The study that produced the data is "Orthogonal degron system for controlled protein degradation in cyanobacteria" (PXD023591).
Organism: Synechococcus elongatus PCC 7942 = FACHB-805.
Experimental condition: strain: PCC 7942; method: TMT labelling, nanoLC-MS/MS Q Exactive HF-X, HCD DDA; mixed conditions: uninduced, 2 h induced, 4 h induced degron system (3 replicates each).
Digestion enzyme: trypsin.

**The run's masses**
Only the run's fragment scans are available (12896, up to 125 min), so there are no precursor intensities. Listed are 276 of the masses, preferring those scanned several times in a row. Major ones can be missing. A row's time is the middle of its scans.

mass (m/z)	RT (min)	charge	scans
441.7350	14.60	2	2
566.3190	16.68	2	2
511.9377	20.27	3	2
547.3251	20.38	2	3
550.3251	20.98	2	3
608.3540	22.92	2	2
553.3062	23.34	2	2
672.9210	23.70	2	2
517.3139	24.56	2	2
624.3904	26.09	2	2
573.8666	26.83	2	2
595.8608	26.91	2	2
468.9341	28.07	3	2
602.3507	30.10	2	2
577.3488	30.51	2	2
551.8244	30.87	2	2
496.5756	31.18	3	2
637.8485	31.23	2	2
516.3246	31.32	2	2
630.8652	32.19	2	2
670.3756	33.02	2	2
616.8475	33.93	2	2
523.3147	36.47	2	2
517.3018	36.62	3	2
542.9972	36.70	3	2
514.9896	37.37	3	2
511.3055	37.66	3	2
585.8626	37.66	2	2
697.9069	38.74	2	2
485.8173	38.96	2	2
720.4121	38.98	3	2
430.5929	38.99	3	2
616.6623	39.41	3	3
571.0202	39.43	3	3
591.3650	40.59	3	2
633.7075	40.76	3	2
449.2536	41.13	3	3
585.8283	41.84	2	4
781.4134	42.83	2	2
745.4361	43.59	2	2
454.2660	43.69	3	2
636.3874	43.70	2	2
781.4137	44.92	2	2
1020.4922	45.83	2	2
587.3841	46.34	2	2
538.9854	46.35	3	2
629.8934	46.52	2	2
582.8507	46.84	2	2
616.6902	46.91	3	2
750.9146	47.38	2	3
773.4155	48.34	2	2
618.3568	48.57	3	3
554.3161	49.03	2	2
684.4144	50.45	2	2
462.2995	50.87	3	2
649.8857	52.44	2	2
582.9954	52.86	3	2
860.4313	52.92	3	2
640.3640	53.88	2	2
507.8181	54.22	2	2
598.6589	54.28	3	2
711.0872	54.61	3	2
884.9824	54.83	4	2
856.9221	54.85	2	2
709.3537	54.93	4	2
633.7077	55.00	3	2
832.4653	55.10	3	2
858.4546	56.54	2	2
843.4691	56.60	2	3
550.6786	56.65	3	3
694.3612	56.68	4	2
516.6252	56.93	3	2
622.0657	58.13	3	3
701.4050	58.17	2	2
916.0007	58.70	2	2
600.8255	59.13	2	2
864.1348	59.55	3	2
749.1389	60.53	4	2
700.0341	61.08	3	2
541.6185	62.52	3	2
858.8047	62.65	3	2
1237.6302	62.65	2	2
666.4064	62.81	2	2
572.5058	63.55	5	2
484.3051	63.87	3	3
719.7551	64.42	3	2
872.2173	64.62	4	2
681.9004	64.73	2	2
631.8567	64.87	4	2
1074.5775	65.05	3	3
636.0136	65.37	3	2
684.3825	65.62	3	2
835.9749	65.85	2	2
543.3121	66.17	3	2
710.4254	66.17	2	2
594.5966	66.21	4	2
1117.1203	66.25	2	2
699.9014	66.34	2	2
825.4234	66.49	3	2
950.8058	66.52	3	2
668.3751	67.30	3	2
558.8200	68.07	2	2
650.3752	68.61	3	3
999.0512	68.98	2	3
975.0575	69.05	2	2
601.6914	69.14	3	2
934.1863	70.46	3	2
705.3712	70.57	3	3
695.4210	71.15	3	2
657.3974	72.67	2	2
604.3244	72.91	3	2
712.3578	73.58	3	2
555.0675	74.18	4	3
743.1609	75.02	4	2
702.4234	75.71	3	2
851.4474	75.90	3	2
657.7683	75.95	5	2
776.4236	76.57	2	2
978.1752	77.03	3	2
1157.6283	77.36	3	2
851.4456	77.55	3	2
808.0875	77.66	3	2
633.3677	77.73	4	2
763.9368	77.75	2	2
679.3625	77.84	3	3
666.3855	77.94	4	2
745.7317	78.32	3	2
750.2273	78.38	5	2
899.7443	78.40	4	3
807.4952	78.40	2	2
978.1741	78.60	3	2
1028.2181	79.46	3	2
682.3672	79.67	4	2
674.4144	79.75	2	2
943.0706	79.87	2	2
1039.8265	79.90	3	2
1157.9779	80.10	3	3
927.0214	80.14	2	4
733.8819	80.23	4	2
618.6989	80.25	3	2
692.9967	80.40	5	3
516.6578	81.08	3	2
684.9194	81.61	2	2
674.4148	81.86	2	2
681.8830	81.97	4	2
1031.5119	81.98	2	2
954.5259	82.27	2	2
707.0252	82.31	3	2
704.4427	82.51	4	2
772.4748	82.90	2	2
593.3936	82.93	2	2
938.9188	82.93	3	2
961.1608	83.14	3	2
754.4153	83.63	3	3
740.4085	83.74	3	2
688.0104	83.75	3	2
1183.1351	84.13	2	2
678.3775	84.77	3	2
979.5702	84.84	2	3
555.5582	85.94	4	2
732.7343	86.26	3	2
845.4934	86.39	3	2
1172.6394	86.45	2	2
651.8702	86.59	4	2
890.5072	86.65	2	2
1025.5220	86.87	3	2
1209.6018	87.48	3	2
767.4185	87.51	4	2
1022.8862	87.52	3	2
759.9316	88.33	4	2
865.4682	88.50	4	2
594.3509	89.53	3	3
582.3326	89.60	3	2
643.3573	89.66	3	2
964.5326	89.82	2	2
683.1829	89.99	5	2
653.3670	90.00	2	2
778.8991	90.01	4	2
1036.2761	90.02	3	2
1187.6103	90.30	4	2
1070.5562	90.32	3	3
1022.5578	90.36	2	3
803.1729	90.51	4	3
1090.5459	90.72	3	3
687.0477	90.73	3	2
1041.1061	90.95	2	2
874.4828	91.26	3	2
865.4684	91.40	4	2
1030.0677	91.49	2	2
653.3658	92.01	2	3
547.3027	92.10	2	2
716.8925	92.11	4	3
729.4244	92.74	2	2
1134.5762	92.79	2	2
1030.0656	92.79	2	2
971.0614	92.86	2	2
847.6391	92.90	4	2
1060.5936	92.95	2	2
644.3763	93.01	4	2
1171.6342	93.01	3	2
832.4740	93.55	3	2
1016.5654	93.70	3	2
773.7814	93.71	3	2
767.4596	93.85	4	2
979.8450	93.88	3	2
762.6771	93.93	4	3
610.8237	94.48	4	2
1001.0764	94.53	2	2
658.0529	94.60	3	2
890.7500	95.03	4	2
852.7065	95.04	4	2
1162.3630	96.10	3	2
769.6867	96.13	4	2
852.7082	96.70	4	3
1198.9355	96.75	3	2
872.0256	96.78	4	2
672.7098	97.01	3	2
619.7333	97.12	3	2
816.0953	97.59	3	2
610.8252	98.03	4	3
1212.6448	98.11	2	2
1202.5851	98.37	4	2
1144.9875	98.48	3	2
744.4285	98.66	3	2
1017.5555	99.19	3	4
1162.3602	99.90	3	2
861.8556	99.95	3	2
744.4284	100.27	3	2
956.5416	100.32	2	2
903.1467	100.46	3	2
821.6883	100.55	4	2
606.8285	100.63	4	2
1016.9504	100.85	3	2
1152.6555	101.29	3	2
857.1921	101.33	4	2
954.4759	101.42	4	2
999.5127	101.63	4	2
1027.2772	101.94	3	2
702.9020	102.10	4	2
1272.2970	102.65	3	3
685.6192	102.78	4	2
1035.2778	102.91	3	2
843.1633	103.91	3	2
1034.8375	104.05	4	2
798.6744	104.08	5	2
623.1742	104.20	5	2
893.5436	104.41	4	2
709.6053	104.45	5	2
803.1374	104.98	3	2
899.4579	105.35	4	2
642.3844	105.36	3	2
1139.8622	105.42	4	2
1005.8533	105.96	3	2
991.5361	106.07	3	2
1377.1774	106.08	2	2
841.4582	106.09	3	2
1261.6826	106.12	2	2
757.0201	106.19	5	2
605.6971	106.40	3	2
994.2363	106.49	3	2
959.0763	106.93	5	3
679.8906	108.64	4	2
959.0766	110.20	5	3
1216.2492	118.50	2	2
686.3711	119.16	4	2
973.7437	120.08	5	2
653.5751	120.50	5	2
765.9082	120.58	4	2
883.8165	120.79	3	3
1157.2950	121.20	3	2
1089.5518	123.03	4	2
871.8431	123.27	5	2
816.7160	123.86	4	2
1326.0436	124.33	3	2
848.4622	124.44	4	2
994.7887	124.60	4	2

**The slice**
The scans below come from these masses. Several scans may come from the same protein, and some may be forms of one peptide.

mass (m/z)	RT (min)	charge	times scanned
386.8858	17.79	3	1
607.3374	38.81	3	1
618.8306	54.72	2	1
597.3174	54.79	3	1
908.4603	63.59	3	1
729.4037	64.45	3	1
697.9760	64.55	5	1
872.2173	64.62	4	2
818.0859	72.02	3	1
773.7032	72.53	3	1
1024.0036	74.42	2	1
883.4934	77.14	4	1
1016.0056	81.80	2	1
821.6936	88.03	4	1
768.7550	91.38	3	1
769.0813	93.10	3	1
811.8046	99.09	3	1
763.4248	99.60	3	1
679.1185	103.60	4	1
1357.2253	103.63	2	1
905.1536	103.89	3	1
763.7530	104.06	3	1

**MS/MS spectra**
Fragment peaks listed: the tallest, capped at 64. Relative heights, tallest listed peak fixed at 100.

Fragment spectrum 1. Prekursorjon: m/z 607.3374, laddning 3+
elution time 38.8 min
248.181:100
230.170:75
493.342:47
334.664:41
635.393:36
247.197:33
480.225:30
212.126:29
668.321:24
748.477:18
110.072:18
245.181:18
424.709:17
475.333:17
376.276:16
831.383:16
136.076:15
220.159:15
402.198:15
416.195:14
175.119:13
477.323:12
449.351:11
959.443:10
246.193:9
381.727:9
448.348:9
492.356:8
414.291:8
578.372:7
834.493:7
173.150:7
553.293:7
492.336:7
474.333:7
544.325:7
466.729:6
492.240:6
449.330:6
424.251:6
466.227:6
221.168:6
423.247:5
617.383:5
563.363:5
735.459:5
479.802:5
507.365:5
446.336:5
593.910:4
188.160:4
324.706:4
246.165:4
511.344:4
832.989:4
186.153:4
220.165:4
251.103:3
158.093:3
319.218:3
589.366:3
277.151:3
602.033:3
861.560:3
Peak annotations: 110.07 immonium H; 136.08 immonium Y; 230.17 cleaved tag; 277.15 b3^2; 334.66 b4^2; 376.28 y1; 416.20 b5^2; 424.25 b2; 477.32 y2; 480.23 b6^2; 553.29 b3; 578.37 y3; 617.38 y4-18; 635.39 y4; 668.32 b4; 748.48 y5; 831.38 b5; 861.56 y6; 959.44 b6
Leading candidate: [TMT6plex]-GHEDYQILGTTK[TMT6plex]
Confidence: confident
Competing matches: none
From: UDP-N-acetylmuramoyl-L-alanyl-D-glutamate--2,6-diaminopimelate ligase (murE, Q31N55)

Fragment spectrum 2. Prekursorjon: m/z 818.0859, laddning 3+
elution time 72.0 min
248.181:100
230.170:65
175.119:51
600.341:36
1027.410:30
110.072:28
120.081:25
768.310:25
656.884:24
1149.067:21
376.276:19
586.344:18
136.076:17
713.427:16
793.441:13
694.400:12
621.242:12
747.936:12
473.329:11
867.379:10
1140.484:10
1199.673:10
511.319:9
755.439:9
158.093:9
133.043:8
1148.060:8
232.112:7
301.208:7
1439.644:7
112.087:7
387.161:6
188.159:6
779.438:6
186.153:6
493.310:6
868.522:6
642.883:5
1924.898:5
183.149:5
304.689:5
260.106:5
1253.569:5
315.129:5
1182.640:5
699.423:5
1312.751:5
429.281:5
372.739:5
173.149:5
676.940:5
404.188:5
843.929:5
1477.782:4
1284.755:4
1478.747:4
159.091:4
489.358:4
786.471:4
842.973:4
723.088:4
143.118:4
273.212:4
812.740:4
Peak annotations: 112.09 immonium R-17; 120.08 immonium F; 133.04 immonium C(cam); 158.09 y1-17; 175.12 y1; 230.17 cleaved tag; 232.11 internal-C[Carbamidomethyl]V-28; 260.11 internal-C[Carbamidomethyl]V; 273.21 a1; 301.21 b1; 304.69 b4-17^2; 315.13 internal-QGE; 387.16 y4-17; 404.19 y4; 511.32 b3-17; 600.34 b9^2; 621.24 y6; 656.88 b10^2; 713.43 b11^2; 755.44 b5-17; 768.31 y7; 793.44 b12^2; 842.97 b13^2; 867.38 y8; 868.52 b6-17; 1027.41 y9; 1140.48 y10; 1182.64 b9-17; 1199.67 b9; 1253.57 y11; 1312.75 b10; 1439.64 y13; 1924.90 y17
Leading candidate: [TMT6plex]-AARPFIQGELIC[Carbamidomethyl]VFGC[Carbamidomethyl]GGDR
Confidence: confident
Competing matches: none
From: UDP-N-acetylmuramoyl-L-alanyl-D-glutamate--2,6-diaminopimelate ligase (murE, Q31N55)

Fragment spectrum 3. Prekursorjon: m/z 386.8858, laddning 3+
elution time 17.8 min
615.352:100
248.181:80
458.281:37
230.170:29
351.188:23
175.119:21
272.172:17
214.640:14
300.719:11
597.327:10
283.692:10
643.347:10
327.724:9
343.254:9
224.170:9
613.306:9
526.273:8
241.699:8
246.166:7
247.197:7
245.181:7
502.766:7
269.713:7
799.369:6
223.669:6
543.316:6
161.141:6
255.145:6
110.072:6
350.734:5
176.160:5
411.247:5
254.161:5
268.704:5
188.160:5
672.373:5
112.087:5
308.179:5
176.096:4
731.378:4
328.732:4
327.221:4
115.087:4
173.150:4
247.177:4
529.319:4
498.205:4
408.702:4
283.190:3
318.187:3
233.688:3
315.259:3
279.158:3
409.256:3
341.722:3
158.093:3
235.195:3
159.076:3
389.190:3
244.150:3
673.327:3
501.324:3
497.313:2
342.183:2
Peak annotations: 112.09 immonium R-17; 158.09 y1-17; 175.12 y1; 214.64 y3^2; 230.17 cleaved tag; 254.16 y2-18; 255.15 y2-17; 272.17 y2; 315.26 a1; 342.18 y6-18^2; 343.25 b1; 351.19 y6^2; 408.70 y7^2; 411.25 y3-17; 458.28 b2; 501.32 a3; 526.27 y4-17; 529.32 b3; 613.31 y5-17; 731.38 b5; 799.37 y7-17
Leading candidate: [TMT6plex]-LDASDRPR
Confidence: confident
Competing matches: none
From: Phenylalanine--tRNA ligase alpha subunit (pheS, Q31LH5)

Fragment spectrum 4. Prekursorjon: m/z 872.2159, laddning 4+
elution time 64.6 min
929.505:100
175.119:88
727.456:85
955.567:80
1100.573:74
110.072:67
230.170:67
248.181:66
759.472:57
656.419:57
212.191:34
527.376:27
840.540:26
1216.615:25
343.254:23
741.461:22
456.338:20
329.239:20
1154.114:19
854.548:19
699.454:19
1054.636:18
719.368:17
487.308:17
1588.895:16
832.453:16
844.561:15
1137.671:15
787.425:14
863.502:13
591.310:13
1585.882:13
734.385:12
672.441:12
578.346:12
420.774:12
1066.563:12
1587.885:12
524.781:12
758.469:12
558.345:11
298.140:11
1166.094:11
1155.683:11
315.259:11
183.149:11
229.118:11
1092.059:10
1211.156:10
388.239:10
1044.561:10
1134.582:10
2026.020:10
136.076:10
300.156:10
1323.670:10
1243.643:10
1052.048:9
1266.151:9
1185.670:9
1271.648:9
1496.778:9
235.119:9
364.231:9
Peak annotations: 110.07 immonium H; 136.08 immonium Y; 175.12 y1; 229.12 internal-ID; 230.17 cleaved tag; 235.12 internal-HP; 300.16 internal-AID; 315.26 a1; 343.25 b1; 456.34 b2; 524.78 y9-18^2; 527.38 b3; 591.31 y5; 656.42 b4; 719.37 y6; 727.46 b5; 832.45 y7; 840.54 b6; 929.51 y8; 955.57 b7; 1052.05 y18^2; 1054.64 b8; 1066.56 y9; 1092.06 y19-17^2; 1100.57 y19^2; 1137.67 b9-18; 1154.11 b19^2; 1155.68 b9; 1166.09 y20^2; 1216.62 y21^2; 1266.15 y22^2; 1323.67 y23^2
Leading candidate: [TMT6plex]-LIAEAIDVTMPGQYRPQGHLHPLQSTIDR
Confidence: confident
Competing matches: none
From: Phenylalanine--tRNA ligase alpha subunit (pheS, Q31LH5)

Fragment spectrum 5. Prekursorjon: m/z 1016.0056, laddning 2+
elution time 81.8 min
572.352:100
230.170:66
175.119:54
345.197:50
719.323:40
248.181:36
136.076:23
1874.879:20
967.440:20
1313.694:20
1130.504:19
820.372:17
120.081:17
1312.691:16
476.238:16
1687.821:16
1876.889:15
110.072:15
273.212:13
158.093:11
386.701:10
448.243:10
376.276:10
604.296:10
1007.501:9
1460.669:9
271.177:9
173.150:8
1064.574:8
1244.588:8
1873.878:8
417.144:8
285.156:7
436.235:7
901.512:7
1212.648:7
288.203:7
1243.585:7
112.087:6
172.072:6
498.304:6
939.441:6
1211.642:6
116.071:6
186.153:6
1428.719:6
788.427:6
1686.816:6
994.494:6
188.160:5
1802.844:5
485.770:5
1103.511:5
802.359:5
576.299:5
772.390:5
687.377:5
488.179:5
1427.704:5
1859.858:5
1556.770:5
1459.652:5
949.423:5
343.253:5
Peak annotations: 112.09 immonium R-17; 120.08 immonium F; 136.08 immonium Y; 158.09 y1-17; 172.07 internal-GN; 175.12 y1; 230.17 cleaved tag; 271.18 y2-17; 285.16 internal-GNL; 288.20 y2; 345.20 b1; 448.24 a2; 476.24 b2; 498.30 y4-17; 572.35 y5; 576.30 a3; 604.30 b3; 687.38 y6; 719.32 b4; 788.43 y7; 802.36 b5-18; 820.37 b5; 901.51 y8; 939.44 a6; 949.42 b6-18; 967.44 b6; 1007.50 parent-17^2; 1064.57 y9; 1130.50 b7; 1211.64 y10; 1212.65 y10+i; 1243.59 b8; 1244.59 b8+i; 1312.69 y11; 1313.69 y11+i; 1459.65 b10; 1686.82 y14
Leading candidate: [TMT6plex]-DMQDTFYLTDGNLLR
Confidence: confident
Competing matches: none
From: Phenylalanine--tRNA ligase alpha subunit (pheS, Q31LH5)

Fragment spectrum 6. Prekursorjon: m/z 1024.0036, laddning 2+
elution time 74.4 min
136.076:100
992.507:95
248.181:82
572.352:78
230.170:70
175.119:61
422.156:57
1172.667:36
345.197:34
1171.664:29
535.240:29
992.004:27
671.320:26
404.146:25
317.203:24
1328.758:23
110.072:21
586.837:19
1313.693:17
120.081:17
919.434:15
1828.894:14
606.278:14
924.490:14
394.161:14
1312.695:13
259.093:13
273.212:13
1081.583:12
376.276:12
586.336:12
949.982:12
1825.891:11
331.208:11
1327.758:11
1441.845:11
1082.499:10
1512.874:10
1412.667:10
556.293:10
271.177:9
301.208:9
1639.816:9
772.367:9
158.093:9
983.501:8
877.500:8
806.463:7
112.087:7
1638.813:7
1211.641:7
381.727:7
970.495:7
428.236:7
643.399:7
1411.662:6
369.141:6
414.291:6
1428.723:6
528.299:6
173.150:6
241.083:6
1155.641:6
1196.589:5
Against scan 5, the neutral mass is about 16.00 Da heavier. Shared peaks include scan 5's b1, y1, y5, y10 and y11.
Peak annotations: 112.09 immonium R-17; 120.08 immonium F; 136.08 immonium Y; 158.09 y1-17; 175.12 y1; 230.17 cleaved tag; 271.18 y2-17; 317.20 a1; 345.20 b1; 428.24 b2-64; 556.29 b3-64; 572.35 y5; 671.32 b4-64; 772.37 b5-64; 919.43 b6-64; 992.00 parent-64^2; 1082.50 b7-64; 1211.64 y10; 1312.70 y11; 1313.69 y11+i; 1411.66 b10-64; 1412.67 b10-64+i; 1638.81 y14-64; 1639.82 y14-64+i
Leading candidate: [TMT6plex]-DM[Oxidation]QDTFYLTDGNLLR
Confidence: fairly confident
Competing matches: none
From: Phenylalanine--tRNA ligase alpha subunit (pheS, Q31LH5)

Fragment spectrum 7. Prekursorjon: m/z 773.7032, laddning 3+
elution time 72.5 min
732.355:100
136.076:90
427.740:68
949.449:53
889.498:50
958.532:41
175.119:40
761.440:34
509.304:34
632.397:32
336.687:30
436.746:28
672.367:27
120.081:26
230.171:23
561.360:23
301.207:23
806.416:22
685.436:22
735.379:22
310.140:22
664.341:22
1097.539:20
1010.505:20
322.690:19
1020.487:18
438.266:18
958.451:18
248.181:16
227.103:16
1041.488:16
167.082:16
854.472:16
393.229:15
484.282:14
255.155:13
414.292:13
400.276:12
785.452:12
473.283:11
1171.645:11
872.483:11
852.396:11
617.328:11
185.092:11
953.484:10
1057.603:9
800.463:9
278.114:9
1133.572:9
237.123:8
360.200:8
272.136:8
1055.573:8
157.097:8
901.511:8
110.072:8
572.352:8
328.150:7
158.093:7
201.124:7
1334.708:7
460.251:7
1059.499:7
Peak annotations: 120.08 immonium F; 136.08 immonium Y; 158.09 y1-17; 175.12 y1; 230.17 cleaved tag; 301.21 b1; 310.14 internal-PET-18; 328.15 internal-PET; 400.28 b2; 460.25 y4; 617.33 b4; 664.34 y6; 732.36 b5; 735.38 y7; 806.42 y8; 953.48 y9; 958.45 b7; 1010.51 y10; 1041.49 b8-18; 1059.50 b8; 1097.54 y11
Leading candidate: [TMT6plex]-AVGC[Carbamidomethyl]DPETYSGFAAGFGVER
Confidence: confident
Competing matches: none
From: Phenylalanine--tRNA ligase alpha subunit (pheS, Q31LH5)
Likely co-fragmented peptide: [TMT6plex]-ALFAEQPSLIAPGGNAYTNR (3+), giving 414.29 b2; 561.36 b3; 632.40 b4; 761.44 b5; 852.40 y8; 889.50 b6; 949.45 y9; 1020.49 y10; 1133.57 y11

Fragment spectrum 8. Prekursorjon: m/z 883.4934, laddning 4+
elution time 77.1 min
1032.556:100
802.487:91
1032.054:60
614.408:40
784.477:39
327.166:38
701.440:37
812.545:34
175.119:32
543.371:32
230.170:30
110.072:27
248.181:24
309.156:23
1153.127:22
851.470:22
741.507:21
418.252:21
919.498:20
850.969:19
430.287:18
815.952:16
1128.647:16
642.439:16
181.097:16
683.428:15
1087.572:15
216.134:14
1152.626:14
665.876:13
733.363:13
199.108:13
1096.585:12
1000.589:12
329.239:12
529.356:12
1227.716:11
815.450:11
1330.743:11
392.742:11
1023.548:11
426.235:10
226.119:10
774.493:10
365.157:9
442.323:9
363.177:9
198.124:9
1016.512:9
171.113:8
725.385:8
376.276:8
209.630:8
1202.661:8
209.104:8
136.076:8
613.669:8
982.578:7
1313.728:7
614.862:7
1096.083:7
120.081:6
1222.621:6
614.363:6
Peak annotations: 110.07 immonium H; 171.11 internal-GL; 175.12 y1; 181.10 internal-TP-18; 198.12 internal-QP-28; 199.11 internal-TP; 209.10 internal-HA; 209.63 y3^2; 226.12 internal-QP; 230.17 cleaved tag; 309.16 y5-17^2; 327.17 internal-PTQ; 363.18 internal-PQH; 418.25 y3; 426.24 internal-PTQV; 430.29 b2; 543.37 b3; 614.41 b4; 665.88 y12^2; 683.43 b5-18; 701.44 b5; 774.49 a6; 784.48 b6-18; 802.49 b6; 815.45 y15^2; 815.95 y15^2+i; 850.97 y16^2; 851.47 y16^2+i; 919.50 y17^2; 982.58 b8-18; 1000.59 b8; 1016.51 y9-17; 1023.55 y19-17^2; 1032.05 y19^2; 1032.56 y19^2+i; 1087.57 y20-17^2; 1096.08 y20^2; 1096.59 y20^2+i; 1128.65 b9; 1152.63 y21^2; 1153.13 y21^2+i; 1227.72 b10; 1313.73 y12-17; 1330.74 y12
Leading candidate: [TMT6plex]-SLLASTPTQVLQPQHAALDLAITGLQTDSRR
Confidence: confident
Competing matches: none
From: UDP-N-acetylmuramoyl-L-alanyl-D-glutamate--2,6-diaminopimelate ligase (murE, Q31N55)

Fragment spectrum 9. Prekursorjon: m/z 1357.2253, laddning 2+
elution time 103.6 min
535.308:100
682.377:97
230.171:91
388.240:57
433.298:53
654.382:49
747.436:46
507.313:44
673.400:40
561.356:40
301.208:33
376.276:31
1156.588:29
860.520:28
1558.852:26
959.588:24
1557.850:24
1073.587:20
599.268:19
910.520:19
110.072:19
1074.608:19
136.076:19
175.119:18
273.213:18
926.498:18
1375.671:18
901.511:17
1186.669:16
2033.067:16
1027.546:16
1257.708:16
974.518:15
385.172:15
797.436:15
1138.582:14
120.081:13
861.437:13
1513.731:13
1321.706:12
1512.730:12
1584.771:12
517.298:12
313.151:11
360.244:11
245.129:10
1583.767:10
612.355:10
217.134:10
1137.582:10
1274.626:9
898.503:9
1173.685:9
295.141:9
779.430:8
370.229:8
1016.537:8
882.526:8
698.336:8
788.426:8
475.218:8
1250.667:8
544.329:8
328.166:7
Peak annotations: 120.08 immonium F; 217.13 internal-FP-28; 230.17 cleaved tag; 245.13 internal-FP; 273.21 a1; 301.21 b1; 360.24 a2; 370.23 b2-18; 376.28 y1; 385.17 internal-EPSA; 388.24 b2; 433.30 y2; 475.22 internal-PFTE; 507.31 a3; 517.30 b3-18; 535.31 b3; 544.33 y3-17; 561.36 y3; 599.27 internal-PSAEVD; 654.38 a4; 682.38 b4; 747.44 y4; 779.43 b5; 860.52 y5; 898.50 a6; 926.50 b6; 959.59 y6; 1016.54 y16^2; 1027.55 b7; 1074.61 y7; 1138.58 b8-18; 1156.59 b8; 1173.69 y8; 1557.85 y12; 1558.85 y12+i
Leading candidate: [TMT6plex]-ASFFPFTEPSAEVDVLWQGK[TMT6plex]
Confidence: confident
Competing matches: none
From: Phenylalanine--tRNA ligase alpha subunit (pheS, Q31LH5)
Likely co-fragmented peptide: [TMT6plex]-GM[Oxidation]LEQGIYLAPSQFEAGFTSLAHTEEDIDATLAAAR (3+), giving 175.12 y1; 673.40 y7; 788.43 y8; 861.44 b6; 901.51 y9; 974.52 b7; 1137.58 b8; 1250.67 b9; 1274.63 y12; 1321.71 b10; 1375.67 y13; 1512.73 y14; 1583.77 y15

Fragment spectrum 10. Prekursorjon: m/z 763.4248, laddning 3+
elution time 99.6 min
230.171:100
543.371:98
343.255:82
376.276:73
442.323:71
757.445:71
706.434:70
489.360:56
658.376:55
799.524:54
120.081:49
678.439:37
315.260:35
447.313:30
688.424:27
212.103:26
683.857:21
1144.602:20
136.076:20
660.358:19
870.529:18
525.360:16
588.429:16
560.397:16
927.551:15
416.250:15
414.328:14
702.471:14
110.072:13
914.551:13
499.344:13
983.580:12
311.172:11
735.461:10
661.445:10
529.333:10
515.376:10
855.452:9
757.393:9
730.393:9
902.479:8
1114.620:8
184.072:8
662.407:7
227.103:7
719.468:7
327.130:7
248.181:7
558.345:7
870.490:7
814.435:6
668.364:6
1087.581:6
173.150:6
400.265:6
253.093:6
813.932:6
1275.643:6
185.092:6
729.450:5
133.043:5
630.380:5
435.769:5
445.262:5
Peak annotations: 133.04 immonium C(cam); 230.17 cleaved tag; 311.17 internal-PNV; 327.13 internal-DPN; 376.28 y1; 400.27 y5^2; 416.25 b1; 489.36 y2; 529.33 b2; 588.43 y3; 630.38 a3; 658.38 b3; 702.47 y4; 729.45 a4; 757.45 b4; 799.52 y5; 870.53 b5; 914.55 y6; 927.55 b6; 1087.58 b7; 1144.60 b8; 1275.64 b9
Leading candidate: [TMT6plex]-WLEVLGC[Carbamidomethyl]GMVDPNVLK[TMT6plex]
Confidence: confident
Competing matches: none
From: Phenylalanine--tRNA ligase alpha subunit (pheS, Q31LH5)
Likely co-fragmented peptide: [TMT6plex]-ELGMPIIMHDFLTAGFTANTTLAK[TMT6plex] (4+), giving 447.31 y2; 560.40 y3; 660.36 b4; 661.45 y4; 870.49 b6; 983.58 b7; 1114.62 b8

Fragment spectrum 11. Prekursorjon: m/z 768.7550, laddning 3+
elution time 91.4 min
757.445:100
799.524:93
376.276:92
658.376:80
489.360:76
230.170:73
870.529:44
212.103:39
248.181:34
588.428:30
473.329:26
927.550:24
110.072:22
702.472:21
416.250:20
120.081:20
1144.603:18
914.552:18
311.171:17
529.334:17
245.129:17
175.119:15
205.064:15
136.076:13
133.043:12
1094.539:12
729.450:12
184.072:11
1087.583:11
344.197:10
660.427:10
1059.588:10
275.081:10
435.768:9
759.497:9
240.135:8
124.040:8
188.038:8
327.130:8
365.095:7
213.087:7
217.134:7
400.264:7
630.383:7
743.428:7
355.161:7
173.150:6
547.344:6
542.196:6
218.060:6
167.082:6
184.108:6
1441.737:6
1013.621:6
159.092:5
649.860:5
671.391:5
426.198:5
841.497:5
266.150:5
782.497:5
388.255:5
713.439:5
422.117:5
Against scan 10, this peptide measures about 15.99 Da heavier. The peaks in common include scan 10's b8, y1, y2, y3, y4, y5, y5^2 and y6.
Peak annotations: 133.04 immonium C(cam); 159.09 immonium W; 184.11 internal-PN-28; 205.06 internal-GM[Oxidation]; 212.10 internal-PN; 213.09 internal-DP; 218.06 internal-GC[Carbamidomethyl]; 230.17 cleaved tag; 275.08 internal-GC[Carbamidomethyl]G; 311.17 internal-PNV; 327.13 internal-DPN; 365.10 internal-C[Carbamidomethyl]GM[Oxidation]; 376.28 y1; 388.26 a1; 400.26 y5^2; 416.25 b1; 422.12 internal-GC[Carbamidomethyl]GM[Oxidation]; 426.20 internal-VDPN; 489.36 y2; 529.33 b2; 588.43 y3; 630.38 a3; 658.38 b3; 702.47 y4; 729.45 a4; 757.45 b4; 782.50 y5-17; 799.52 y5; 870.53 b5; 914.55 y6; 927.55 b6; 1013.62 y7; 1059.59 a7; 1087.58 b7; 1144.60 b8; 1441.74 b11-64
Leading candidate: [TMT6plex]-WLEVLGC[Carbamidomethyl]GM[Oxidation]VDPNVLK[TMT6plex]
Confidence: confident
Competing matches: none
From: Phenylalanine--tRNA ligase alpha subunit (pheS, Q31LH5)

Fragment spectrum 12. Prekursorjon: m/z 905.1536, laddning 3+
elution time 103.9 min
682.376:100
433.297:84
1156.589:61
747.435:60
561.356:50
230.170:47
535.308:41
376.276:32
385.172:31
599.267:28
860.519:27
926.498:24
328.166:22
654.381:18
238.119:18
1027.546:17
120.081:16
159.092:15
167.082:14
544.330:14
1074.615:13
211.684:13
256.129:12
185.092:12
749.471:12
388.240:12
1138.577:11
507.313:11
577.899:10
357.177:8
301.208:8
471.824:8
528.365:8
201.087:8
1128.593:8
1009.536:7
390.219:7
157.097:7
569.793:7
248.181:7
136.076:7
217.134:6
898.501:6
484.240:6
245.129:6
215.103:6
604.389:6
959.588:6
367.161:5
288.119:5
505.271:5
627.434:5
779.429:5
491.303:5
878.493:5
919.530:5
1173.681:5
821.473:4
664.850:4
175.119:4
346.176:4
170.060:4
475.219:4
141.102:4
The same neutral mass as scan 9, in a different charge state and at about the same time. The peaks in common include that scan's y1, y2, y3, y4, y5, y6, y7 and y8.
Peak annotations: 120.08 immonium F; 157.10 internal-PS-28; 159.09 immonium W; 167.08 internal-PS-18; 185.09 internal-PS; 201.09 internal-AE; 215.10 internal-VD; 217.13 internal-FP-28; 230.17 cleaved tag; 238.12 internal-PSA-18; 245.13 internal-FP; 256.13 internal-PSA; 288.12 internal-SAE; 301.21 b1; 328.17 internal-PFT-18; 346.18 internal-PFT; 376.28 y1; 385.17 internal-EPSA; 388.24 b2; 433.30 y2; 475.22 internal-PFTE; 484.24 internal-PSAEV; 507.31 a3; 535.31 b3; 544.33 y3-17; 561.36 y3; 599.27 internal-PSAEVD; 654.38 a4; 682.38 b4; 747.44 y4; 779.43 b5; 860.52 y5; 898.50 a6; 926.50 b6; 959.59 y6; 1009.54 b7-18; 1027.55 b7; 1074.62 y7; 1128.59 a8; 1138.58 b8-18; 1156.59 b8; 1173.68 y8
Leading candidate: [TMT6plex]-ASFFPFTEPSAEVDVLWQGK[TMT6plex]
Confidence: confident
Competing matches: none
From: Phenylalanine--tRNA ligase alpha subunit (pheS, Q31LH5)

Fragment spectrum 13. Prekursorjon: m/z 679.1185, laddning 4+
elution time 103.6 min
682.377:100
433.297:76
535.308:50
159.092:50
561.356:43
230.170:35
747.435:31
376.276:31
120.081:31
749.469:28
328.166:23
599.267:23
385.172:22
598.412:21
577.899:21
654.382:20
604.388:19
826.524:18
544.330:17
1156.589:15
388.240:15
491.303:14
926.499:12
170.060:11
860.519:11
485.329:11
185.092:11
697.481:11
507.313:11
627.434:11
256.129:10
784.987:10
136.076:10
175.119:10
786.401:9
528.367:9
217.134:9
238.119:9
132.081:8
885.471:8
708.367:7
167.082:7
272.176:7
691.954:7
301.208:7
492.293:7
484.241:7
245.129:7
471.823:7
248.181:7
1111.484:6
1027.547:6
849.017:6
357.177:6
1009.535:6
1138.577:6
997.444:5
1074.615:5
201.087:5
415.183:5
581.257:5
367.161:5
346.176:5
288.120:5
The same neutral mass as scan 12, at another charge and at about the same time. Recurring here: scan 12's b7, b8, y1, y2, y3, y4, y5 and y7.
Peak annotations: 120.08 immonium F; 159.09 immonium W; 167.08 internal-PS-18; 185.09 internal-PS; 201.09 internal-AE; 217.13 internal-FP-28; 230.17 cleaved tag; 238.12 internal-PSA-18; 245.13 internal-FP; 256.13 internal-PSA; 288.12 internal-SAE; 301.21 b1; 328.17 internal-PFT-18; 346.18 internal-PFT; 376.28 y1; 385.17 internal-EPSA; 388.24 b2; 415.18 internal-TEPS; 433.30 y2; 484.24 internal-PSAEV; 507.31 a3; 535.31 b3; 544.33 y3-17; 561.36 y3; 599.27 internal-PSAEVD; 654.38 a4; 682.38 b4; 747.44 y4; 860.52 y5; 885.47 y14-18^2; 926.50 b6; 1009.54 b7-18; 1027.55 b7; 1074.62 y7; 1138.58 b8-18; 1156.59 b8
Leading candidate: [TMT6plex]-ASFFPFTEPSAEVDVLWQGK[TMT6plex]
Confidence: fairly confident
Competing matches: none
From: Phenylalanine--tRNA ligase alpha subunit (pheS, Q31LH5)

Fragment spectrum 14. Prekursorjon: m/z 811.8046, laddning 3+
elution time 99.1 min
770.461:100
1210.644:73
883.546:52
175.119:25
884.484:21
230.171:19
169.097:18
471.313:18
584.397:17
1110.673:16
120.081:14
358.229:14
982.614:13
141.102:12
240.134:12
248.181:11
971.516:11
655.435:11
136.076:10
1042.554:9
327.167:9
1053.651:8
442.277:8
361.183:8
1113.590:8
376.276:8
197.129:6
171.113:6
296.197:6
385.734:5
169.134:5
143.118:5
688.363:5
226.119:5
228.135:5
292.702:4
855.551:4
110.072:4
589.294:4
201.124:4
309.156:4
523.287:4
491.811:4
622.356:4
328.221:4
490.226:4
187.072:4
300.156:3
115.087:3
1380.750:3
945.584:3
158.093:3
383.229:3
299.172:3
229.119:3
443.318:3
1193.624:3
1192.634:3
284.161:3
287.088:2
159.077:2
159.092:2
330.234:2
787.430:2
Peak annotations: 141.10 internal-PA-28; 143.12 internal-VA-28; 158.09 y1-17; 159.08 internal-AS; 169.10 internal-PA; 169.13 internal-PV-28; 171.11 internal-VA; 175.12 y1; 187.07 internal-AD; 197.13 internal-PV; 201.12 internal-DI-28; 228.14 internal-VAG; 229.12 internal-DI; 230.17 cleaved tag; 240.13 internal-PAA; 284.16 internal-SPV; 296.20 internal-PVV; 300.16 internal-LAD; 327.17 internal-PAAS; 330.23 a1; 358.23 b1; 361.18 y3; 383.23 internal-SPVV; 443.32 a2; 471.31 b2; 490.23 y4; 523.29 internal-PAASPV; 584.40 b3; 589.29 y5; 655.44 b4; 688.36 y6; 770.46 b5; 787.43 y7; 855.55 a6; 883.55 b6; 884.48 y8; 971.52 y9; 982.61 b7; 1042.55 y10; 1053.65 b8; 1110.67 b9; 1113.59 y11; 1192.63 y12-18; 1193.62 y12-17; 1210.64 y12; 1380.75 y14
Leading candidate: [TMT6plex]-QILADIVAGIPAASPVVVEADR
Confidence: confident
Competing matches: none
From: UDP-N-acetylmuramoyl-L-alanyl-D-glutamate--2,6-diaminopimelate ligase (murE, Q31N55)

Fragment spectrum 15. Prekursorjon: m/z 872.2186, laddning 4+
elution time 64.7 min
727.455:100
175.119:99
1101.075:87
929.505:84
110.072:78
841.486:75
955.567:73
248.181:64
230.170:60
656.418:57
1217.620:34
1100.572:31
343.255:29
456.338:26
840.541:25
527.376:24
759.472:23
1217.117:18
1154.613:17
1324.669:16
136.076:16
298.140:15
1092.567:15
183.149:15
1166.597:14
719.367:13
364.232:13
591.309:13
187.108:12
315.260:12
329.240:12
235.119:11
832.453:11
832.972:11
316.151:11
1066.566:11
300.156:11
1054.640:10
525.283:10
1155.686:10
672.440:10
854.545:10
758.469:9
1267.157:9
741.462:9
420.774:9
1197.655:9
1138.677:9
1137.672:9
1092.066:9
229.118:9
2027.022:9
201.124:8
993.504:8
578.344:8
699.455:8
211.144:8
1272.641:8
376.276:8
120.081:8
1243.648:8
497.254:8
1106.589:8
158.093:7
The same precursor as scan 4 and at about the same time. The peaks in common include scan 4's b9, y1, y5, y6, y7, y8, y9 and y19^2.
Peak annotations: 110.07 immonium H; 136.08 immonium Y; 158.09 y1-17; 175.12 y1; 183.15 internal-PL-28; 201.12 internal-VT; 211.14 internal-PL; 229.12 internal-ID; 230.17 cleaved tag; 235.12 internal-HP; 298.14 internal-DVT-18; 300.16 internal-AID; 315.26 a1; 316.15 internal-DVT; 343.26 b1; 456.34 b2; 527.38 b3; 591.31 y5; 656.42 b4; 719.37 y6; 727.46 b5; 832.45 y7; 840.54 b6; 929.51 y8; 955.57 b7; 1054.64 b8; 1066.57 y9; 1092.07 y19-17^2; 1092.57 y19-17^2+i; 1100.57 y19^2; 1137.67 b9-18; 1138.68 b9-18+i; 1155.69 b9
Leading candidate: [TMT6plex]-LIAEAIDVTMPGQYRPQGHLHPLQSTIDR
Confidence: confident
Competing matches: none
From: Phenylalanine--tRNA ligase alpha subunit (pheS, Q31LH5)

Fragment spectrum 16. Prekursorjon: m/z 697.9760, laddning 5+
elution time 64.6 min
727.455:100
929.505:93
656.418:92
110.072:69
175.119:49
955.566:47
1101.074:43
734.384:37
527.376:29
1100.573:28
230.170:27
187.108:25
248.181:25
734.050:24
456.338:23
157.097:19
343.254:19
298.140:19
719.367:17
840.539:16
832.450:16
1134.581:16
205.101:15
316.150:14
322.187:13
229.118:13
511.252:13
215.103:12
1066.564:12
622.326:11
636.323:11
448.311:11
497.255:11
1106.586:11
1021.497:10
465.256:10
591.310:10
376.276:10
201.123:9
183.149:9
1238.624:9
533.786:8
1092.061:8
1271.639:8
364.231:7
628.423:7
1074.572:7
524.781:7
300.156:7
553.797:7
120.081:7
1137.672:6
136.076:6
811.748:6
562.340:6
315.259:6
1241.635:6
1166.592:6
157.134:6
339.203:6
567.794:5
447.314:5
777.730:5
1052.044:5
Same neutral mass as scan 15, in a different charge state and at about the same time. Recurring here: scan 15's b7, y1, y5, y6, y7, y8, y9 and y19^2.
Peak annotations: 110.07 immonium H; 136.08 immonium Y; 175.12 y1; 187.11 internal-DV-28; 201.12 internal-VT; 215.10 internal-DV; 229.12 internal-ID; 230.17 cleaved tag; 298.14 internal-DVT-18; 300.16 internal-AID; 315.26 a1; 316.15 internal-DVT; 339.20 internal-PLQ; 343.25 b1; 456.34 b2; 465.26 y8^2; 524.78 y9-18^2; 527.38 b3; 533.79 y9^2; 591.31 y5; 628.42 a4; 656.42 b4; 719.37 y6; 727.46 b5; 734.05 y19^3; 734.38 y19^3+i; 777.73 y20^3; 832.45 y7; 840.54 b6; 929.51 y8; 955.57 b7; 1052.04 y18^2; 1066.56 y9; 1092.06 y19-17^2; 1100.57 y19^2; 1101.07 y19^2+i; 1137.67 b9-18
Leading candidate: [TMT6plex]-LIAEAIDVTMPGQYRPQGHLHPLQSTIDR
Confidence: confident
Competing matches: none
From: Phenylalanine--tRNA ligase alpha subunit (pheS, Q31LH5)

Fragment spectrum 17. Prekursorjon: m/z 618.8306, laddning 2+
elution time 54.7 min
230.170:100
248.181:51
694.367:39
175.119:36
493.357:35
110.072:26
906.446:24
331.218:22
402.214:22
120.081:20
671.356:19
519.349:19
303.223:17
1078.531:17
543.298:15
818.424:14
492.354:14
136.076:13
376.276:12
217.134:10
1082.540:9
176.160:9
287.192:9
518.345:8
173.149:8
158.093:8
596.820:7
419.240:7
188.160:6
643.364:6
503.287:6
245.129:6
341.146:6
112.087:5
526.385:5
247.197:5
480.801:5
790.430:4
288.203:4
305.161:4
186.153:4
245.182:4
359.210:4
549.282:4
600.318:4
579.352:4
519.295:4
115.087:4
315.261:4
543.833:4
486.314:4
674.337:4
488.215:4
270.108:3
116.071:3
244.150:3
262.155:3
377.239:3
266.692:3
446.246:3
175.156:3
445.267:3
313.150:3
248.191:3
Peak annotations: 112.09 immonium R-17; 120.08 immonium F; 158.09 y1-17; 175.12 y1; 230.17 cleaved tag; 270.11 internal-PDG; 303.22 a1; 305.16 y2-17; 331.22 b1; 341.15 internal-PDGA; 402.21 y3-17; 419.24 y3; 488.22 internal-PDGAF; 543.30 b3; 549.28 y4-17; 600.32 b4; 643.36 a5; 671.36 b5; 694.37 y6; 790.43 a6; 818.42 b6; 906.45 y8
Leading candidate: [TMT6plex]-TPDGAFPFR
Confidence: confident
Competing matches: none
From: UDP-N-acetylmuramoyl-L-alanyl-D-glutamate--2,6-diaminopimelate ligase (murE, Q31N55)

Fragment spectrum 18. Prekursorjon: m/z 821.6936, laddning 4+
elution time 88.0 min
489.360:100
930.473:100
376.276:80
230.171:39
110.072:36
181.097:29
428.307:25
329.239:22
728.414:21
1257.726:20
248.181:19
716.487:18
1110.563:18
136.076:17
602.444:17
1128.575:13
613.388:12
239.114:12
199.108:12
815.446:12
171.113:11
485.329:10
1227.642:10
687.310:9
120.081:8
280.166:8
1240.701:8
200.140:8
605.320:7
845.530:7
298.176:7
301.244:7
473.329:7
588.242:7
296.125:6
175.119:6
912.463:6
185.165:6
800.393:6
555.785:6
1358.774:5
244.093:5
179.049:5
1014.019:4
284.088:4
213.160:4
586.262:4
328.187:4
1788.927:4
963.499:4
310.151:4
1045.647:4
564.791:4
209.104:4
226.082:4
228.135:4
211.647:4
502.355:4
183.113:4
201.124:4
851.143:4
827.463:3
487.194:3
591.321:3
Peak annotations: 110.07 immonium H; 136.08 immonium Y; 171.11 internal-PT-28; 181.10 internal-PT-18; 183.11 internal-TV-18; 185.17 internal-VI-28; 199.11 internal-PT; 200.14 internal-NL-28; 201.12 internal-TV; 209.10 internal-AH; 213.16 internal-VI; 228.14 internal-NL; 230.17 cleaved tag; 239.11 internal-HT; 244.09 internal-QD; 280.17 internal-PTV-18; 298.18 internal-PTV; 301.24 a1; 310.15 internal-AHT; 328.19 internal-IVD; 329.24 b1; 376.28 y1; 428.31 b2; 485.33 b3; 487.19 internal-DYAH; 489.36 y2; 602.44 y3; 613.39 b4; 716.49 y4; 728.41 b5; 815.45 b6; 845.53 y5; 912.46 b7-18; 930.47 b7; 963.50 b16^2; 1014.02 b17^2; 1045.65 y7; 1110.56 b9-18; 1128.58 b9; 1227.64 b10; 1240.70 y9-17; 1257.73 y9; 1358.77 y10; 1788.93 b15
Leading candidate: [TMT6plex]-VVGQDSDPTVIVDYAHTPDSLENLLK[TMT6plex]
Confidence: confident
Competing matches: none
From: UDP-N-acetylmuramoyl-L-alanyl-D-glutamate--2,6-diaminopimelate ligase (murE, Q31N55)

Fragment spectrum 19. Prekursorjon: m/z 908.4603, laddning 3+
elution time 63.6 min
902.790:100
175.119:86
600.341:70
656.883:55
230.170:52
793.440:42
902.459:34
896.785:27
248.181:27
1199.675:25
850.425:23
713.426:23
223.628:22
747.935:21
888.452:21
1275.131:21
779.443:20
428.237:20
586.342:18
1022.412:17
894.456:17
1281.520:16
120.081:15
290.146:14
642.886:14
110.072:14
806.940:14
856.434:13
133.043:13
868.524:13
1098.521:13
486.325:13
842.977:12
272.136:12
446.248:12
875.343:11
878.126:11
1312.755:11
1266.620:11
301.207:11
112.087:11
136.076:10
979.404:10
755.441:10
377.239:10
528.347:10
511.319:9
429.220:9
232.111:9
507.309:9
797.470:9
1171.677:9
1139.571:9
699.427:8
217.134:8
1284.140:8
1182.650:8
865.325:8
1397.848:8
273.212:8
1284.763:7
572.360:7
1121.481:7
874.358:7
Relative to scan 2, the neutral mass is about 271.12 Da heavier. Recurring here: scan 2's b9, b9^2, b10, b10^2, b11^2, b12^2, b13^2 and y1.
Peak annotations: 112.09 immonium R-17; 120.08 immonium F; 133.04 immonium C(cam); 175.12 y1; 223.63 y3^2; 230.17 cleaved tag; 272.14 y2-18; 273.21 a1; 290.15 y2; 301.21 b1; 428.24 y3-18; 429.22 y3-17; 446.25 y3; 507.31 b7^2; 511.32 b3-17; 528.35 b3; 600.34 b9^2; 656.88 b10^2; 713.43 b11^2; 755.44 b5-17; 793.44 b12^2; 842.98 b13^2; 868.52 b6-17; 874.36 y8-18; 875.34 y8-17; 902.46 parent-18^3; 902.79 parent-17^3; 1022.41 y9-17; 1098.52 y19^2; 1121.48 y10-17; 1139.57 b19^2; 1171.68 a9; 1182.65 b9-17; 1199.68 b9; 1266.62 b21-17^2; 1275.13 b21^2; 1281.52 y11-17; 1284.76 a10; 1312.76 b10
Leading candidate: [TMT6plex]-AARPFIQGELIC[Carbamidomethyl]VFGC[Carbamidomethyl]GGDRDR
Confidence: confident
Competing matches: none
From: UDP-N-acetylmuramoyl-L-alanyl-D-glutamate--2,6-diaminopimelate ligase (murE, Q31N55)

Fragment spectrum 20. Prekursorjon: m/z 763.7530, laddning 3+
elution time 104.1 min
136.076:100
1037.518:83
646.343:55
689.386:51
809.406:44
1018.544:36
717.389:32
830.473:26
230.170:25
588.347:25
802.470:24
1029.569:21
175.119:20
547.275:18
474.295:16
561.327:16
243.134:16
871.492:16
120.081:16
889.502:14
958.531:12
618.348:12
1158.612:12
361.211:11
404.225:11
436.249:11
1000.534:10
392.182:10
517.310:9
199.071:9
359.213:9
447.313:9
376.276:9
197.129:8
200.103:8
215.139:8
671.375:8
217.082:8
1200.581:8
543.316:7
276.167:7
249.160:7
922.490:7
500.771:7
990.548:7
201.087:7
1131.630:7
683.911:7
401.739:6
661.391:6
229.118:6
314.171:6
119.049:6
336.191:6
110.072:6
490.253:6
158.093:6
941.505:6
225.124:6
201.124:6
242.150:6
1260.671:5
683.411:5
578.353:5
Peak annotations: 158.09 y1-17; 175.12 y1; 199.07 internal-SE-18; 200.10 internal-AQ; 201.09 internal-EA; 201.12 internal-LS; 215.14 internal-EL-28; 217.08 internal-SE; 225.12 internal-EL-18; 230.17 cleaved tag; 242.15 internal-QL; 243.13 internal-EL; 276.17 y2; 314.17 internal-LEA; 361.21 b1; 404.23 y3; 474.30 b2; 517.31 y4; 543.32 b3-18; 561.33 b3; 588.35 y5; 661.39 a4; 671.38 b4-18; 689.39 b4; 717.39 y6; 802.47 b5; 830.47 y7; 871.49 b6-18; 889.50 b6; 941.51 y8-17; 958.53 y8; 990.55 a7; 1000.53 b7-18; 1018.54 b7; 1029.57 y9; 1131.63 b8; 1158.61 y10; 1260.67 b9
Leading candidate: [TMT6plex]-MLSQLSELEAQLEALQTR
Confidence: confident
Competing matches: none
From: Phenylalanine--tRNA ligase alpha subunit (pheS, Q31LH5)

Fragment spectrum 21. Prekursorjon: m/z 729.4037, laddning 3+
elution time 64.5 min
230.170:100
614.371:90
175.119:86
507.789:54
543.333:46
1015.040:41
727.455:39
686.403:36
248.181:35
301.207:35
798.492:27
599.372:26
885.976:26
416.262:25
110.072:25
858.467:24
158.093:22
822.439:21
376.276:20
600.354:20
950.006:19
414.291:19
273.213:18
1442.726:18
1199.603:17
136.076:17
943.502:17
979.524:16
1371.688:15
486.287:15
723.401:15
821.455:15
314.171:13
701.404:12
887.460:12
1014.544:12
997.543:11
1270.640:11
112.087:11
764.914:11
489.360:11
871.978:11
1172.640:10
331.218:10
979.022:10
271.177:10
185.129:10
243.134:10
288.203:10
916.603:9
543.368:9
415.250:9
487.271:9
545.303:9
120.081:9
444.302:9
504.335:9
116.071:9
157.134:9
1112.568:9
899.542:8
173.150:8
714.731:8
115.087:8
Peak annotations: 112.09 immonium R-17; 157.13 internal-AI-28; 158.09 y1-17; 175.12 y1; 185.13 internal-AI; 230.17 cleaved tag; 243.13 internal-LE; 271.18 y2-17; 273.21 a1; 288.20 y2; 301.21 b1; 314.17 internal-LEA; 414.29 b2; 416.26 y3; 507.79 y8^2; 543.33 b3; 545.30 y4; 614.37 b4; 723.40 parent-18^3; 727.46 b5; 764.91 b13^2; 798.49 b6; 821.46 b14^2; 822.44 y15^2; 858.47 y7; 885.98 b15^2; 899.54 b7; 943.50 y17^2; 950.01 b16^2; 997.54 y8-17; 1112.57 y9-17; 1172.64 b10; 1199.60 y10-17; 1270.64 y11-17; 1371.69 y12-17; 1442.73 y13-17
Leading candidate: [TMT6plex]-ALEAIATASDREALEQLR
Confidence: confident
Competing matches: none
From: Phenylalanine--tRNA ligase alpha subunit (pheS, Q31LH5)

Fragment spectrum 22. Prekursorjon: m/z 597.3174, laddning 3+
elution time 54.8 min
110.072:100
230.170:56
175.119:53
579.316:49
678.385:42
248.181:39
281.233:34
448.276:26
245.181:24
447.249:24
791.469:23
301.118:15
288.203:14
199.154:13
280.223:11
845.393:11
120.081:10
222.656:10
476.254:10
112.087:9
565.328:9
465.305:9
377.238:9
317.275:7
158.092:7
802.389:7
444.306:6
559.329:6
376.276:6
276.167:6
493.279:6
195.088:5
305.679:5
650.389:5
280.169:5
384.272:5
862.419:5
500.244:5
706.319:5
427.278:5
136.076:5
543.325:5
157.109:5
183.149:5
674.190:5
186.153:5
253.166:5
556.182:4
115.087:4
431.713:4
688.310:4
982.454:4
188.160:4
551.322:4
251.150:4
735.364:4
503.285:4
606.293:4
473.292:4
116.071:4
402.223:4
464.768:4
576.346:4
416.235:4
Peak annotations: 110.07 immonium H; 112.09 immonium R-17; 120.08 immonium F; 157.11 y1-18; 158.09 y1-17; 175.12 y1; 195.09 internal-HG; 222.66 y3^2; 230.17 cleaved tag; 251.15 internal-LH; 280.17 y4^2; 377.24 b1; 427.28 y3-17; 431.71 y7^2; 444.31 y3; 448.28 b2; 464.77 b6^2; 493.28 b7^2; 500.24 y8^2; 551.32 a3; 559.33 y4; 579.32 b3; 650.39 a4; 678.39 b4; 791.47 b5; 845.39 y7-17; 862.42 y7; 982.45 y8-17
Leading candidate: [TMT6plex]-FAMVLHGMDDIRR
Confidence: confident
Competing matches: none
From: Phenylalanine--tRNA ligase alpha subunit (pheS, Q31LH5)

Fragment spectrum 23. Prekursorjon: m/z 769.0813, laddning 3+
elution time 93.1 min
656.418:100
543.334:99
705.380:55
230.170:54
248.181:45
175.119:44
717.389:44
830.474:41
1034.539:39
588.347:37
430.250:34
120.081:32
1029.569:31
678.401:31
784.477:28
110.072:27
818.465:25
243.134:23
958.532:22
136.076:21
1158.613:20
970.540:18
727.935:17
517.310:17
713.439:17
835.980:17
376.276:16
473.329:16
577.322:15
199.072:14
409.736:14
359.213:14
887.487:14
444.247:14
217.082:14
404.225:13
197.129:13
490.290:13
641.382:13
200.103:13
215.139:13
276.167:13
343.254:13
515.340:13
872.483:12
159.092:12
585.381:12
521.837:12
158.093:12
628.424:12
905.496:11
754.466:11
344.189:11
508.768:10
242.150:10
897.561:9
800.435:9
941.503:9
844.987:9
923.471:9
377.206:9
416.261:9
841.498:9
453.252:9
Compared with scan 20, this peptide measures about 15.98 Da heavier. Shared peaks include that scan's y3, y4, y5, y6, y7, y8, y9 and y10. Moved by the same mass: scan 20's b1 to 377.21, b2 to 490.29, b3 to 577.32, b4 to 705.38, b5 to 818.47.
Peak annotations: 158.09 y1-17; 175.12 y1; 230.17 cleaved tag; 276.17 y2; 377.21 b1; 404.23 y3; 490.29 b2; 517.31 y4; 577.32 b3; 588.35 y5; 641.38 b4-64; 705.38 b4; 717.39 y6; 754.47 b5-64; 818.47 b5; 830.47 y7; 841.50 b6-64; 887.49 b6-18; 905.50 b6; 941.50 y8-17; 958.53 y8; 970.54 b7-64; 1029.57 y9; 1034.54 b7; 1158.61 y10
Leading candidate: [TMT6plex]-M[Oxidation]LSQLSELEAQLEALQTR
Confidence: confident
Competing matches: none
From: Phenylalanine--tRNA ligase alpha subunit (pheS, Q31LH5)

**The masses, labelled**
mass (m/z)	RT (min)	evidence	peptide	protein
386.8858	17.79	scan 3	[TMT6plex]-LDASDRPR	pheS
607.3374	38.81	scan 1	[TMT6plex]-GHEDYQILGTTK[TMT6plex]	murE
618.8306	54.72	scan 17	[TMT6plex]-TPDGAFPFR	murE
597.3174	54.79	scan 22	[TMT6plex]-FAMVLHGMDDIRR	pheS
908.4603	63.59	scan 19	[TMT6plex]-AARPFIQGELIC[Carbamidomethyl]VFGC[Carbamidomethyl]GGDRDR	murE
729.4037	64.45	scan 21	[TMT6plex]-ALEAIATASDREALEQLR	pheS
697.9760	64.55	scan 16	[TMT6plex]-LIAEAIDVTMPGQYRPQGHLHPLQSTIDR	pheS
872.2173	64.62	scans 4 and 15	[TMT6plex]-LIAEAIDVTMPGQYRPQGHLHPLQSTIDR	pheS
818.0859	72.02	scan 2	[TMT6plex]-AARPFIQGELIC[Carbamidomethyl]VFGC[Carbamidomethyl]GGDR	murE
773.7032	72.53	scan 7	[TMT6plex]-AVGC[Carbamidomethyl]DPETYSGFAAGFGVER	pheS
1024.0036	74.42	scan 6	[TMT6plex]-DM[Oxidation]QDTFYLTDGNLLR	pheS
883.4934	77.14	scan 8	[TMT6plex]-SLLASTPTQVLQPQHAALDLAITGLQTDSRR	murE
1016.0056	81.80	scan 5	[TMT6plex]-DMQDTFYLTDGNLLR	pheS
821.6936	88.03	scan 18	[TMT6plex]-VVGQDSDPTVIVDYAHTPDSLENLLK[TMT6plex]	murE
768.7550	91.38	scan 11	[TMT6plex]-WLEVLGC[Carbamidomethyl]GM[Oxidation]VDPNVLK[TMT6plex]	pheS
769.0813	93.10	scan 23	[TMT6plex]-M[Oxidation]LSQLSELEAQLEALQTR	pheS
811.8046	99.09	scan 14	[TMT6plex]-QILADIVAGIPAASPVVVEADR	murE
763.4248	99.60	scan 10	[TMT6plex]-WLEVLGC[Carbamidomethyl]GMVDPNVLK[TMT6plex]	pheS
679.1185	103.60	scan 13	[TMT6plex]-ASFFPFTEPSAEVDVLWQGK[TMT6plex]	pheS
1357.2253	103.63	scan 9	[TMT6plex]-ASFFPFTEPSAEVDVLWQGK[TMT6plex]	pheS
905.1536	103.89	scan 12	[TMT6plex]-ASFFPFTEPSAEVDVLWQGK[TMT6plex]	pheS
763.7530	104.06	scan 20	[TMT6plex]-MLSQLSELEAQLEALQTR	pheS

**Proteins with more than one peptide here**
- Scans 1, 2, 8, 14, 17, 18 and 19: 7 peptides of UDP-N-acetylmuramoyl-L-alanyl-D-glutamate--2,6-diaminopimelate ligase (murE, Q31N55). These scans cover residues 5-35, 291-299, 345-392, 423-444 and 467-478 of its 497 residues.
- Scans 3, 4, 5, 6, 7, 9, 10, 11, 12, 13, 15, 16, 20, 21, 22 and 23: 9 peptides of Phenylalanine--tRNA ligase alpha subunit (pheS, Q31LH5). These scans cover residues 1-36, 56-63, 95-123, 161-175 and 253-321 of its 333 residues.